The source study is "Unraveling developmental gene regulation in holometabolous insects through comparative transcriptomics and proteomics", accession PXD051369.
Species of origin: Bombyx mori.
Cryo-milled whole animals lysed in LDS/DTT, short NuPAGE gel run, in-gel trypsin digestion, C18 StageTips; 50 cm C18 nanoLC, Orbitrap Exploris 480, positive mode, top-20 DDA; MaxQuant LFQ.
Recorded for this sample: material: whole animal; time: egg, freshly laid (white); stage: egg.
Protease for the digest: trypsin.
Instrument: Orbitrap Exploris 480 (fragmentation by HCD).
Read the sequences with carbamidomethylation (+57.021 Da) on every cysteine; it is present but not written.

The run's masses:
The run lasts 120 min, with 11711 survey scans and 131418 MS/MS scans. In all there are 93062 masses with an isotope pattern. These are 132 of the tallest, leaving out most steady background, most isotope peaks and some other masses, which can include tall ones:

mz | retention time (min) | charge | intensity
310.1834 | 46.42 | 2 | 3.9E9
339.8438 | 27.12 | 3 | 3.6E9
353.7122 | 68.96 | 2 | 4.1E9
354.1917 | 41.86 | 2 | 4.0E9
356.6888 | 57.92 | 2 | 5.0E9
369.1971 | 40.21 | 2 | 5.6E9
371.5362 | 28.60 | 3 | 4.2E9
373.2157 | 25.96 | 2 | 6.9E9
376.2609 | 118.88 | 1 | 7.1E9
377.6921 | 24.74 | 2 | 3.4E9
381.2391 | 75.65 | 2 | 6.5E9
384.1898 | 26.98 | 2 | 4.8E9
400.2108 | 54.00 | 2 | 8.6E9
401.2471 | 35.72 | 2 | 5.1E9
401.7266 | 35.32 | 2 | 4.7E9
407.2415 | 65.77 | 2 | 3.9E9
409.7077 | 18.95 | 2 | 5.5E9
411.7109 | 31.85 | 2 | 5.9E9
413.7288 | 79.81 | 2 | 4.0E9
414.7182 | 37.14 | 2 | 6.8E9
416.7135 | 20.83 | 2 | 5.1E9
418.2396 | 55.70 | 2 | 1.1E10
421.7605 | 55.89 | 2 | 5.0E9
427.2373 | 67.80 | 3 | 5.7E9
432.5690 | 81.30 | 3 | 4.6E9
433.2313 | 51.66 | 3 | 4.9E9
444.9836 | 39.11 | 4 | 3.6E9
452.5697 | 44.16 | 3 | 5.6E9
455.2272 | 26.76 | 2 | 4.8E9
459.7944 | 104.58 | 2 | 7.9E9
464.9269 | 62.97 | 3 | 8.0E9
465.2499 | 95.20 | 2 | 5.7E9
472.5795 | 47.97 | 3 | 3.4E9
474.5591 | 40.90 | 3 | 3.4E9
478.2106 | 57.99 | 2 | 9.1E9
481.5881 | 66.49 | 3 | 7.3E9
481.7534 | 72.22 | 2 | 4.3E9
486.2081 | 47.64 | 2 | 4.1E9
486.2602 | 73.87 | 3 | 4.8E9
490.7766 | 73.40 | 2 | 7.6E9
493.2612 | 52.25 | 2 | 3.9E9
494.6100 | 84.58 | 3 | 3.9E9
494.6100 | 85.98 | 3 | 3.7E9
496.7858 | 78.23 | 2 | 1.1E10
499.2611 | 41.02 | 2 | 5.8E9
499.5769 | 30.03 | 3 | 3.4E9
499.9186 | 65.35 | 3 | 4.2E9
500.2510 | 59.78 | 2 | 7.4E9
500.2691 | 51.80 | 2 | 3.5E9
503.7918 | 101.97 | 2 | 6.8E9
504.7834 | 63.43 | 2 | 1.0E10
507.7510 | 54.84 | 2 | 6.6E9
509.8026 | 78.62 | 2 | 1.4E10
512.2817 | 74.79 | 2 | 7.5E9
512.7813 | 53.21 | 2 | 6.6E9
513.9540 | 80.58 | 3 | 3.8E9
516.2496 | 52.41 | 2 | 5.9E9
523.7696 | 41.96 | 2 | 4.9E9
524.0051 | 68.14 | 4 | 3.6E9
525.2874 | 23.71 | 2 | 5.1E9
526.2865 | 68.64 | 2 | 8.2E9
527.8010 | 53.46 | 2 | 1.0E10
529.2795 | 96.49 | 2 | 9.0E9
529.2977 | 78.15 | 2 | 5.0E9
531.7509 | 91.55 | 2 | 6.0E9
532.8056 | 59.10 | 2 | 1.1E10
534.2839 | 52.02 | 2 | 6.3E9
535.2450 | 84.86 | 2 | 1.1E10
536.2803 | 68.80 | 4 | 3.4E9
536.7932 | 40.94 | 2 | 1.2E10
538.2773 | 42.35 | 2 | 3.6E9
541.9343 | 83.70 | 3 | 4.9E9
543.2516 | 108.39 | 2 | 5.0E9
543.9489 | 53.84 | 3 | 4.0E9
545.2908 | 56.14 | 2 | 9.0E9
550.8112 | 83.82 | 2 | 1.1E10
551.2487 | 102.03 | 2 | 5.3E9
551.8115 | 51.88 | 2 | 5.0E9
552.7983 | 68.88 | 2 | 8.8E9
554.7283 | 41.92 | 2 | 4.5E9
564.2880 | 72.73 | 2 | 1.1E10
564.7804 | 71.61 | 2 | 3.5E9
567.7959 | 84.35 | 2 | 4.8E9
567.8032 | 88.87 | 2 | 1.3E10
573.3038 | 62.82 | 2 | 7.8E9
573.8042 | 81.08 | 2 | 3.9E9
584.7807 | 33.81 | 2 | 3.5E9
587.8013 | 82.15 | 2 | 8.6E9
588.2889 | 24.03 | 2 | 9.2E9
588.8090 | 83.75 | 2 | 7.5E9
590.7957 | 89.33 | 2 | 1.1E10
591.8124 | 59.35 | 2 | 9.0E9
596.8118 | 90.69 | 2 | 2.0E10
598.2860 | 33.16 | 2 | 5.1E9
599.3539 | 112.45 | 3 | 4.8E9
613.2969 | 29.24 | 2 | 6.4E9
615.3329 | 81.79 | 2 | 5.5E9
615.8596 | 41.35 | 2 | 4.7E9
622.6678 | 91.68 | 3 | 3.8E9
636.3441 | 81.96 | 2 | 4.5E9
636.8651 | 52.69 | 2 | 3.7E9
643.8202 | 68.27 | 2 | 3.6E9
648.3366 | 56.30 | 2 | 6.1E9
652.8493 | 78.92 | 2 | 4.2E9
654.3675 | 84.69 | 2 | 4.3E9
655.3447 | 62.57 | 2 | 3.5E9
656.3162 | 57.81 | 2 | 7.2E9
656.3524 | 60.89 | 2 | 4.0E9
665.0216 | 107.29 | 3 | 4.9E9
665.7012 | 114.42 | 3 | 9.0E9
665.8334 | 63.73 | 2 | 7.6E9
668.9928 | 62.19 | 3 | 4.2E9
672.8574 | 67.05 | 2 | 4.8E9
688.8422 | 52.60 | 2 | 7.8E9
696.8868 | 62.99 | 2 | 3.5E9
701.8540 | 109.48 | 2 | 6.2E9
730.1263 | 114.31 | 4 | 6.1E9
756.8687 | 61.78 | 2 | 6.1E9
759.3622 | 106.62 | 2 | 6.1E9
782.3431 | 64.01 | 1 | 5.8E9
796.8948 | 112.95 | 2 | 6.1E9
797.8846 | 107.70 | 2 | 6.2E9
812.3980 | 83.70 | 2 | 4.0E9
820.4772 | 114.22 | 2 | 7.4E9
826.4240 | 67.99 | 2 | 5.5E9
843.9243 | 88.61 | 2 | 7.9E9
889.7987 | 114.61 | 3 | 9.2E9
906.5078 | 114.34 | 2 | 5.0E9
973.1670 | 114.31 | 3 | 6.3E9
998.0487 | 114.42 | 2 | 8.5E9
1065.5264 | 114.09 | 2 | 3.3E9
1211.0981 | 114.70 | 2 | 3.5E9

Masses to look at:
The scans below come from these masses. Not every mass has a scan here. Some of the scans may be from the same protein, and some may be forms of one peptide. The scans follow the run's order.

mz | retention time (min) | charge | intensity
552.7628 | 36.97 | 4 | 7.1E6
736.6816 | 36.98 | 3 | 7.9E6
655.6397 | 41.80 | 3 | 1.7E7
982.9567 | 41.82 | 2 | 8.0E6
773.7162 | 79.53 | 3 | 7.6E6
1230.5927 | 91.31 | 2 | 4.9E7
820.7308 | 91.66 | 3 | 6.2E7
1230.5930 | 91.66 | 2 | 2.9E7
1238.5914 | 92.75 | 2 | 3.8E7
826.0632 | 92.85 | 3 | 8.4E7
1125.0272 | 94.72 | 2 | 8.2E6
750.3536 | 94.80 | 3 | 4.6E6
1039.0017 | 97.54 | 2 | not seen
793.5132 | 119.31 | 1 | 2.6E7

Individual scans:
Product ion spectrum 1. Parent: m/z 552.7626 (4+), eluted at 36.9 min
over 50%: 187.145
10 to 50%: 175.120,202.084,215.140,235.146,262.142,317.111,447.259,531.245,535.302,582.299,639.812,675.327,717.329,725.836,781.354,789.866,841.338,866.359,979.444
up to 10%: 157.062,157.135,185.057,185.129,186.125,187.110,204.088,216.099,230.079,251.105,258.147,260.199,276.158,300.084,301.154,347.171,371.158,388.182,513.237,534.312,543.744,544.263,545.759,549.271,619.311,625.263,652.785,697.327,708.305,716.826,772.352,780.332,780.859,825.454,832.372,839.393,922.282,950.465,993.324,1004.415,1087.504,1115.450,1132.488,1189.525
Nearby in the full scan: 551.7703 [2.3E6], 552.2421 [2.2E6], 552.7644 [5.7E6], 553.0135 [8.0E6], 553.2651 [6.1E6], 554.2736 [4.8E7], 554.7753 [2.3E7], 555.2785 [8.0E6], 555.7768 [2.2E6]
Ions assigned: {"y2": 262.142, "y4": 447.259, "y6": 619.311, "y9": 950.465, "y11^2": 582.299, "y12^2": 639.812, "y13^2": 697.327, "y14^2": 725.836, "y15^2": 789.866, "y16^2": 839.393, "b2": 215.140, "b5": 531.245, "y3-NH3^2": 187.110, "y6-H2O^2": 301.154, "y14-H2O^2": 716.826, "y14-NH3^2": 717.329, "y15-H2O^2": 780.859, "y15-NH3^2": 781.354, "b5-H2O": 513.237, "a2": 187.145, "int(GK)": 186.125, "int(SN)": 202.084, "int(ND)": 230.079, "int(SND)": 317.111}
Possible peptides:
* TLSNDVQGDDGRPAYGDGKDK	0.99

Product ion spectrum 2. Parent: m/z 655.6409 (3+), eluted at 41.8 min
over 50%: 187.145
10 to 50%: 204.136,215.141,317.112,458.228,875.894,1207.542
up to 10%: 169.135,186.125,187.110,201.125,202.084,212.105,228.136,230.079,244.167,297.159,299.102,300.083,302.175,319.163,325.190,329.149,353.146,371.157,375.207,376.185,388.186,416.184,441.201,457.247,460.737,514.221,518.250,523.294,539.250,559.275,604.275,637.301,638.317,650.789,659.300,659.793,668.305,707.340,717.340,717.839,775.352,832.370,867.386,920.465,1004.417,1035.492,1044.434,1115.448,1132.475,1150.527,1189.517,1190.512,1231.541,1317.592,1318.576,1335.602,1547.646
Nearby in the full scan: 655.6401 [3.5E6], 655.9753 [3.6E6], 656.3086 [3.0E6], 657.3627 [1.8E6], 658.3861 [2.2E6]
Against scan 1, the neutral mass is about 243.12 Da lighter. Shared peaks include scan 1's b2. Moved by the same mass, divided by the ion's charge: that scan's y4 to 204.136 (y2 here), y6 to 376.185 (y4 here), y9 to 707.340 (y7 here), y11^2 to 460.737 (y9^2 here), y12^2 to 518.250 (y10^2 here).
Ions assigned: {"y2": 204.136, "y3": 319.163, "y4": 376.185, "y5": 539.250, "y7": 707.340, "y9": 920.465, "y9^2": 460.737, "y10": 1035.492, "y10^2": 518.250, "y11": 1150.527, "y12": 1207.542, "y12^2": 604.275, "y13": 1335.602, "y13^2": 668.305, "y14^2": 717.839, "y15^2": 775.352, "y16^2": 832.370, "y17^2": 875.894, "b2": 215.141, "b3": 302.175, "y2-H2O": 186.125, "y2-NH3": 187.110, "y12-NH3": 1190.512, "y13-H2O": 1317.592, "y13-NH3": 1318.576, "y13-H2O^2": 659.300, "y13-NH3^2": 659.793, "y17-NH3^2": 867.386, "b5-NH3": 514.221, "a2": 187.145, "int(LS)": 201.125, "int(SN)": 202.084, "int(VQ)": 228.136, "int(ND)": 230.079, "int(SND-H2O)": 299.102, "int(SND)": 317.112, "int(NDV)": 329.149}
Possible peptides:
* TLSNDVQGDDGRPAYGDGK	0.99

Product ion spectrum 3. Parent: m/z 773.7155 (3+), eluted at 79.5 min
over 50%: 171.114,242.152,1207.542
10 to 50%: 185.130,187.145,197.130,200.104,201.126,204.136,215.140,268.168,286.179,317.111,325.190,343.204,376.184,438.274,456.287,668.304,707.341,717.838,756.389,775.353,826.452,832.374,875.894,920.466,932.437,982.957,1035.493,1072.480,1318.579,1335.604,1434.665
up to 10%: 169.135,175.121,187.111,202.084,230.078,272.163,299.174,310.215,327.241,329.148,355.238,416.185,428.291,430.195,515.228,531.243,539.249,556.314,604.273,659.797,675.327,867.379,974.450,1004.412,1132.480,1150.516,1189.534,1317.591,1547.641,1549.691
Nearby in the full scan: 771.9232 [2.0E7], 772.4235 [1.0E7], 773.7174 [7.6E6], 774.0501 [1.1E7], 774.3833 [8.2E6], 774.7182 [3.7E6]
Compared with scan 2, the neutral mass is about 354.22 Da heavier. Shared peaks include that scan's y12, y12^2, y13, y13^2, y14^2, y15^2, y16^2 and y17^2.
Ions assigned: {"y2": 204.136, "y4": 376.184, "y5": 539.249, "y7": 707.341, "y9": 920.466, "y10": 1035.493, "y11": 1150.516, "y12": 1207.542, "y12^2": 604.273, "y13": 1335.604, "y13^2": 668.304, "y14": 1434.665, "y14^2": 717.838, "y15": 1549.691, "y15^2": 775.353, "y16^2": 832.374, "y17^2": 875.894, "y18^2": 932.437, "y19^2": 982.957, "b2": 171.114, "b3": 242.152, "b4": 355.238, "b5": 456.287, "y2-NH3": 187.111, "y12-H2O": 1189.534, "y13-H2O": 1317.591, "y13-NH3": 1318.579, "y13-NH3^2": 659.797, "y17-NH3^2": 867.379, "y19-NH3^2": 974.450, "b5-H2O": 438.274, "a4": 327.241, "a5": 428.291, "int(LA)": 185.130, "int(LT-CO)": 187.145, "int(LT-H2O)": 197.130, "int(LS)": 201.126, "int(SN)": 202.084, "int(LT)": 215.140, "int(ND)": 230.078, "int(ALT-H2O)": 268.168, "int(ALT)": 286.179, "int(SND)": 317.111, "int(NDV)": 329.148, "int(LSND)": 430.195}
Possible peptides:
* GLALTLSNDVQGDDGRPAYGDGK	0.99

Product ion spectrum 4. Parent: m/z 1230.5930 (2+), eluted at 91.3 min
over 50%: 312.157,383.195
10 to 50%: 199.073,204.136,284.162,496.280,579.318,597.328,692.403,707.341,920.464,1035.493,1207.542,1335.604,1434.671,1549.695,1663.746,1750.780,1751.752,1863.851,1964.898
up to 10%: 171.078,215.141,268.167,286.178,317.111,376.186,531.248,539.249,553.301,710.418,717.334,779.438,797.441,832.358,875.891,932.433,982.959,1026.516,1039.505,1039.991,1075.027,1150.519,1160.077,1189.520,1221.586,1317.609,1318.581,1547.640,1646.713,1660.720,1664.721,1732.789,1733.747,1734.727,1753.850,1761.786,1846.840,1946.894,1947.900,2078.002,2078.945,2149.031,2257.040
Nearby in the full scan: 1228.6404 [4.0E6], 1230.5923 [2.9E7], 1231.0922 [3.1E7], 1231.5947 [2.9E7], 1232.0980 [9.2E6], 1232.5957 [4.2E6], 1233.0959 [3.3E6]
Against scan 3, this peptide measures about 141.05 Da heavier. Shared peaks include that scan's y11, y12, y13, y14, y15, y17^2, y18^2 and y19^2. Shifted by that mass: that scan's b2 to 312.157 (b3 here), b3 to 383.195 (b4 here), b4 to 496.280 (b5 here), b5 to 597.328 (b6 here).
Ions assigned: {"y2": 204.136, "y4": 376.186, "y5": 539.249, "y7": 707.341, "y9": 920.464, "y10": 1035.493, "y11": 1150.519, "y12": 1207.542, "y13": 1335.604, "y14": 1434.671, "y15": 1549.695, "y16": 1663.746, "y17": 1750.780, "y17^2": 875.891, "y18": 1863.851, "y18^2": 932.433, "y19": 1964.898, "y19^2": 982.959, "y20": 2078.002, "y20^2": 1039.505, "y21": 2149.031, "y21^2": 1075.027, "y23^2": 1160.077, "b2": 199.073, "b3": 312.157, "b4": 383.195, "b5": 496.280, "b6": 597.328, "b7": 710.418, "b8": 797.441, "b10": 1026.516, "b17": 1753.850, "b22": 2257.040, "y12-H2O": 1189.520, "y13-NH3": 1318.581, "y16-NH3": 1646.713, "y17-NH3": 1733.747, "y18-NH3": 1846.840, "y19-H2O": 1946.894, "y19-NH3": 1947.900, "b6-H2O": 579.318, "b7-H2O": 692.403, "b8-H2O": 779.438, "a2": 171.078, "a3": 284.162, "prec-H2O^2": 1221.586, "int(LT)": 215.141, "int(ALT-H2O)": 268.167, "int(ALT)": 286.178, "int(SND)": 317.111}
Possible peptides:
* [Delta:H(2)C(2)]-DGLALTLSNDVQGDDGRPAYGDGK	0.90

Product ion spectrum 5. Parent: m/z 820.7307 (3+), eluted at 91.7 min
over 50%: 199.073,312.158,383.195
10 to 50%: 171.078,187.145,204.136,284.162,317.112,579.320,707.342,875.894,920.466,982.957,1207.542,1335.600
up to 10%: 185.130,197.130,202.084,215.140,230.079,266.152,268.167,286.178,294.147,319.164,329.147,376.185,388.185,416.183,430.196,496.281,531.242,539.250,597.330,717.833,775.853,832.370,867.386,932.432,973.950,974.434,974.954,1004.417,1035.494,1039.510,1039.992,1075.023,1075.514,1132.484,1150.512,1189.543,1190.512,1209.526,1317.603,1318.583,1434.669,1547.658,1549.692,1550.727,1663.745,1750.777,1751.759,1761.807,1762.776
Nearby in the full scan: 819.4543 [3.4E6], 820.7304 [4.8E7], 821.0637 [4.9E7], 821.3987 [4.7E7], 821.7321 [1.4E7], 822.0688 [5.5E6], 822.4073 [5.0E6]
The same neutral mass as scan 4, at another charge and at about the same time. Recurring here: scan 4's y15, y16, y17, y17^2, y18^2, y19^2, y20^2 and y21^2.
Ions assigned: {"y2": 204.136, "y3": 319.164, "y4": 376.185, "y5": 539.250, "y7": 707.342, "y9": 920.466, "y10": 1035.494, "y11": 1150.512, "y12": 1207.542, "y13": 1335.600, "y14": 1434.669, "y14^2": 717.833, "y15": 1549.692, "y16": 1663.745, "y16^2": 832.370, "y17": 1750.777, "y17^2": 875.894, "y18^2": 932.432, "y19^2": 982.957, "y20^2": 1039.510, "y21^2": 1075.023, "b2": 199.073, "b3": 312.158, "b4": 383.195, "b5": 496.281, "b6": 597.330, "y12-NH3": 1190.512, "y13-H2O": 1317.603, "y13-NH3": 1318.583, "y17-NH3^2": 867.386, "y19-H2O^2": 973.950, "b3-H2O": 294.147, "b6-H2O": 579.320, "a2": 171.078, "a3": 284.162, "int(LA)": 185.130, "int(LT-CO)": 187.145, "int(LT-H2O)": 197.130, "int(SN)": 202.084, "int(LT)": 215.140, "int(ND)": 230.079, "int(ALT-H2O)": 268.167, "int(ALT)": 286.178, "int(SND)": 317.112, "int(NDV)": 329.147, "int(SNDV)": 416.183, "int(LSND)": 430.196}
Possible peptides:
* [Delta:H(2)C(2)]-DGLALTLSNDVQGDDGRPAYGDGK	0.90

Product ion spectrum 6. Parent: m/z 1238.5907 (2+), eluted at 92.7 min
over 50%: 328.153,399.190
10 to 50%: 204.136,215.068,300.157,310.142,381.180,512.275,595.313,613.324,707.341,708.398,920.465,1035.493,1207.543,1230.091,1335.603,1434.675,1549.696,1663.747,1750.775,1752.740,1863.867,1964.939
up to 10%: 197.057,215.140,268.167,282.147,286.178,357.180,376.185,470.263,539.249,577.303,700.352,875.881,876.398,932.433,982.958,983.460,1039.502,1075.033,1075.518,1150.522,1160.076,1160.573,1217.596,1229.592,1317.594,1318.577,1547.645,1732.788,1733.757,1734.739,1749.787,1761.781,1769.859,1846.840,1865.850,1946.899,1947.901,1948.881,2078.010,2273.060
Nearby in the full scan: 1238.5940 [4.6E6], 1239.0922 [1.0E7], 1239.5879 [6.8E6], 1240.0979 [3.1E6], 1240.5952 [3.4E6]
Relative to scan 4, the neutral mass is about 16.00 Da heavier. The peaks in common include that scan's y16, y17, y18, y18^2, y19^2, y20, y20^2 and y23^2. Moved by the same mass: that scan's b2 to 215.068, b3 to 328.153, b4 to 399.190, b5 to 512.275, b6 to 613.324.
Ions assigned: {"y2": 204.136, "y4": 376.185, "y5": 539.249, "y7": 707.341, "y9": 920.465, "y10": 1035.493, "y11": 1150.522, "y12": 1207.543, "y13": 1335.603, "y14": 1434.675, "y15": 1549.696, "y16": 1663.747, "y17": 1750.775, "y18": 1863.867, "y18^2": 932.433, "y19^2": 982.958, "y20": 2078.010, "y20^2": 1039.502, "y23^2": 1160.076, "b2": 215.068, "b3": 328.153, "b4": 399.190, "b5": 512.275, "b6": 613.324, "b22": 2273.060, "y13-H2O": 1317.594, "y13-NH3": 1318.577, "y17-NH3": 1733.757, "y18-NH3": 1846.840, "y19-H2O": 1946.899, "b2-H2O": 197.057, "b3-H2O": 310.142, "b4-H2O": 381.180, "b6-H2O": 595.313, "b7-H2O": 708.398, "a3": 300.157, "prec-H2O^2": 1229.592, "int(LT)": 215.140, "int(ALT-H2O)": 268.167, "int(ALT)": 286.178, "y19^2 13C": 983.460, "y23^2 13C": 1160.573, "prec-H2O^2 13C": 1230.091, "y19-H2O 13C": 1947.901}
Possible peptides:
* [Acetyl]-DGLALTLSNDVQGDDGRPAYGDGK	0.90

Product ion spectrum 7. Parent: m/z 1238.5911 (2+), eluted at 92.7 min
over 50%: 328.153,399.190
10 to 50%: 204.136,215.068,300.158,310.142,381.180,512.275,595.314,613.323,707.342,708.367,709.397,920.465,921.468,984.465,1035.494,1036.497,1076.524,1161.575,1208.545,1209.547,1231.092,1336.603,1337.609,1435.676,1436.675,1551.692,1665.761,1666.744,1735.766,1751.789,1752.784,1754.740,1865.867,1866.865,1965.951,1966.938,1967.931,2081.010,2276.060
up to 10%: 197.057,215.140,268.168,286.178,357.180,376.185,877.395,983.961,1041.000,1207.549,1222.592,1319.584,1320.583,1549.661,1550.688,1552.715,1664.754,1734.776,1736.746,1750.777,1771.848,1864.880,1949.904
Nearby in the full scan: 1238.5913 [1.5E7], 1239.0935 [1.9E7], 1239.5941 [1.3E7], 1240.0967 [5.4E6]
Same precursor as scan 6 and at about the same time. The peaks in common include scan 6's b6, y2, y4, y7, y9, y10, y12 and y17.
Ions assigned: {"y2": 204.136, "y4": 376.185, "y7": 707.342, "y9": 920.465, "y10": 1035.494, "y12": 1207.549, "y17": 1750.777, "b2": 215.068, "b3": 328.153, "b4": 399.190, "b5": 512.275, "b6": 613.323, "b2-H2O": 197.057, "b3-H2O": 310.142, "b4-H2O": 381.180, "b6-H2O": 595.314, "a3": 300.158, "int(LT)": 215.140, "int(ALT-H2O)": 268.168, "int(ALT)": 286.178}
Possible peptides:
* [Acetyl]-DGLALTLSNDVQGDDGRPAYGDGK	0.90

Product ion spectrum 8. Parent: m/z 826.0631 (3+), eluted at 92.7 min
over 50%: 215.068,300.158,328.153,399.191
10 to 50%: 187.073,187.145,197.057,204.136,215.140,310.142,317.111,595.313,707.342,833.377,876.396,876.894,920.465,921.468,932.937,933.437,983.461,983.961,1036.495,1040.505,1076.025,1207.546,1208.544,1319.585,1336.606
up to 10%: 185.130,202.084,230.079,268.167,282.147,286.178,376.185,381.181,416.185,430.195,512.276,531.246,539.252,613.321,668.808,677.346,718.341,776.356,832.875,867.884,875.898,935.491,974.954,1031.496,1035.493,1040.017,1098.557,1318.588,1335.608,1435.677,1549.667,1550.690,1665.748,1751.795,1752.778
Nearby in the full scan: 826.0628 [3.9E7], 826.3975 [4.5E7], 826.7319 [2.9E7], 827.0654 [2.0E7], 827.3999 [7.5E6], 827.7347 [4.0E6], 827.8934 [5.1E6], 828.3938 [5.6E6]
The same neutral mass as scan 7, at another charge and at about the same time. The peaks in common include that scan's b5, b6, y2, y4, y7, y9, y10 and y12.
Ions assigned: {"y2": 204.136, "y4": 376.185, "y5": 539.252, "y7": 707.342, "y9": 920.465, "y10": 1035.493, "y12": 1207.546, "y13": 1335.608, "y17^2": 875.898, "b2": 215.068, "b3": 328.153, "b4": 399.191, "b5": 512.276, "b6": 613.321, "y13-NH3": 1318.588, "b2-H2O": 197.057, "b3-H2O": 310.142, "b4-H2O": 381.181, "b6-H2O": 595.313, "a2": 187.073, "a3": 300.158, "int(LA)": 185.130, "int(LT-CO)": 187.145, "int(SN)": 202.084, "int(LT)": 215.140, "int(ND)": 230.079, "int(ALT-H2O)": 268.167, "int(ALT)": 286.178, "int(SND)": 317.111, "int(LSND)": 430.195, "y13-NH3 13C": 1319.585}
Possible peptides:
* [Acetyl]-DGLALTLSNDVQGDDGRPAYGDGK	0.85
* other	0.15

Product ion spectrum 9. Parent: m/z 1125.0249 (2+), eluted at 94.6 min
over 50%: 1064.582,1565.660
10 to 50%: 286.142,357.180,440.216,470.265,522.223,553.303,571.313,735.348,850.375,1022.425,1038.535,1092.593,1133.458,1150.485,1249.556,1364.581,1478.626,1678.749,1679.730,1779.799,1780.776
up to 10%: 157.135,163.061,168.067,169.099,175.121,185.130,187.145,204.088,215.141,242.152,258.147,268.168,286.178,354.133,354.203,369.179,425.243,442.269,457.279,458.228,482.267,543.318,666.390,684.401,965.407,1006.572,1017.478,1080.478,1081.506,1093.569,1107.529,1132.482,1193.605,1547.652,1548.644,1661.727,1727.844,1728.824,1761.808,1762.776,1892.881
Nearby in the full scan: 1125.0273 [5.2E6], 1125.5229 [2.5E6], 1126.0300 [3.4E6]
Ions assigned: {"y3": 354.133, "y5": 522.223, "y7": 735.348, "y8": 850.375, "y9": 965.407, "y10": 1022.425, "y11": 1150.485, "y12": 1249.556, "y13": 1364.581, "y14": 1478.626, "y15": 1565.660, "y16": 1678.749, "y17": 1779.799, "y18": 1892.881, "b3": 286.142, "b4": 357.180, "b5": 470.265, "b6": 571.313, "b7": 684.401, "b17": 1727.844, "y11-H2O": 1132.482, "y11-NH3": 1133.458, "y15-H2O": 1547.652, "y15-NH3": 1548.644, "y16-NH3": 1661.727, "y17-NH3": 1762.776, "b6-H2O": 553.303, "b7-H2O": 666.390, "a3": 258.147, "a5": 442.269, "a6": 543.318, "int(LA-CO)": 157.135, "int(PA)": 169.099, "int(LA)": 185.130, "int(LT-CO)": 187.145, "int(LT)": 215.141, "int(GLA)": 242.152, "int(ALT-H2O)": 268.168, "int(ALT)": 286.178}
Possible peptides:
* DGLALTLSNDVQGDDGRPAYGD	0.99

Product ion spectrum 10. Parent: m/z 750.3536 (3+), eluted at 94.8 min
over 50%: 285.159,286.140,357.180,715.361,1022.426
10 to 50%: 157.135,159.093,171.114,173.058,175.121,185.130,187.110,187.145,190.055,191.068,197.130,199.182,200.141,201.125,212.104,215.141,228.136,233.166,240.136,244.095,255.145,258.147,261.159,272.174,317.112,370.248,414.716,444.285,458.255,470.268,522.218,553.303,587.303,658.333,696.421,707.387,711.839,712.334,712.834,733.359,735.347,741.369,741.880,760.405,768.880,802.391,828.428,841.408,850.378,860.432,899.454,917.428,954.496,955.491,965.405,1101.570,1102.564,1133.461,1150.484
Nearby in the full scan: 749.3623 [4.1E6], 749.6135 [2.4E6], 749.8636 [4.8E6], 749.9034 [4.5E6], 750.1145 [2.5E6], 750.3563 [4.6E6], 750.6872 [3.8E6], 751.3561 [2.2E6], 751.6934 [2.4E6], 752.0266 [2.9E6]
The same neutral mass as scan 9, at another charge and at about the same time. Shared peaks include scan 9's b4, b5, y5, y7, y8, y9, y10 and y11.
Ions assigned: {"y2": 191.068, "y5": 522.218, "y7": 735.347, "y8": 850.378, "y9": 965.405, "y10": 1022.426, "y11": 1150.484, "b2": 173.058, "b3": 286.140, "b4": 357.180, "b5": 470.268, "y11-NH3": 1133.461, "b6-H2O": 553.303, "a3": 258.147, "int(VQG)": 285.159, "int(SND)": 317.112}
Possible peptides:
* DGLALTLSNDVQGDDGRPAYGD	0.99

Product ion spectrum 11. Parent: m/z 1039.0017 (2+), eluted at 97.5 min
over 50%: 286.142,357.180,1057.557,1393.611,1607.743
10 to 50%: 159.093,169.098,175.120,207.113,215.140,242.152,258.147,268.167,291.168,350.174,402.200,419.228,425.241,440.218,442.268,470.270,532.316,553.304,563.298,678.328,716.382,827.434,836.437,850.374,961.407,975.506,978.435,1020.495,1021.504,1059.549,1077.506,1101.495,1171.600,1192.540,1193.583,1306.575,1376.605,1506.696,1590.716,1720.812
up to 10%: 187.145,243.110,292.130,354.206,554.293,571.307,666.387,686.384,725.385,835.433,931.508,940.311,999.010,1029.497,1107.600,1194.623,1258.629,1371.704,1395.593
Relative to scan 9, this peptide measures about 172.05 Da lighter. Shared peaks include scan 9's b3, b4, b5 and b6. Moved by the same mass: that scan's y5 to 350.174 (y3 here), y7 to 563.298 (y5 here), y8 to 678.328 (y6 here), y10 to 850.374 (y8 here), y11 to 978.435 (y9 here).
Ions assigned: {"y3": 350.174, "y5": 563.298, "y6": 678.328, "y8": 850.374, "y9": 978.435, "y10": 1077.506, "y11": 1192.540, "y12": 1306.575, "y13": 1393.611, "y14": 1506.696, "y15": 1607.743, "b3": 286.142, "b4": 357.180, "b5": 470.270, "b6": 571.307, "y9-NH3": 961.407, "y15-NH3": 1590.716, "b6-H2O": 553.304, "b7-H2O": 666.387, "a3": 258.147, "a5": 442.268, "int(PA)": 169.098, "int(LT-CO)": 187.145, "int(LT)": 215.140, "int(GLA)": 242.152}
Possible peptides:
* DGLALTLSNDVQGDDGRPAY	0.99

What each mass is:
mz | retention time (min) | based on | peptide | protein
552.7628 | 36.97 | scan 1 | TLSNDVQGDDGRPAYGDGKDK | LP3
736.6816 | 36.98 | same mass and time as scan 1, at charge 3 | TLSNDVQGDDGRPAYGDGKDK | LP3
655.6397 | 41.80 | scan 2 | TLSNDVQGDDGRPAYGDGK | LP3
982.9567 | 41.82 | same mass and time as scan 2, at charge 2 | TLSNDVQGDDGRPAYGDGK | LP3
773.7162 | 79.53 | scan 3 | GLALTLSNDVQGDDGRPAYGDGK | LP3
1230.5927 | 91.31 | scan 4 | [Delta:H(2)C(2)]-DGLALTLSNDVQGDDGRPAYGDGK | LP3
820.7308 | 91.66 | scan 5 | [Delta:H(2)C(2)]-DGLALTLSNDVQGDDGRPAYGDGK | LP3
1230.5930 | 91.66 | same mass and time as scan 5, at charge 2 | [Delta:H(2)C(2)]-DGLALTLSNDVQGDDGRPAYGDGK | LP3
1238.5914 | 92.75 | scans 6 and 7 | [Acetyl]-DGLALTLSNDVQGDDGRPAYGDGK | LP3
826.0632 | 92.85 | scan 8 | [Acetyl]-DGLALTLSNDVQGDDGRPAYGDGK | LP3
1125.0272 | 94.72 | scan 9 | DGLALTLSNDVQGDDGRPAYGD | LP3
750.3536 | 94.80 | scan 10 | DGLALTLSNDVQGDDGRPAYGD | LP3
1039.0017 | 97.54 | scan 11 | DGLALTLSNDVQGDDGRPAY | LP3 (or a close relative)
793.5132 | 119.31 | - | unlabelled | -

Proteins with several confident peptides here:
- Scans 1, 2, 3, 4, 5, 6, 7, 8, 9, 10 and 11: 6 peptides of Low molecular mass lipoprotein 3 (LP3, Q00802). These scans cover residues 114-139 of its 256 residues. 1 of the peptides could also come from a close relative.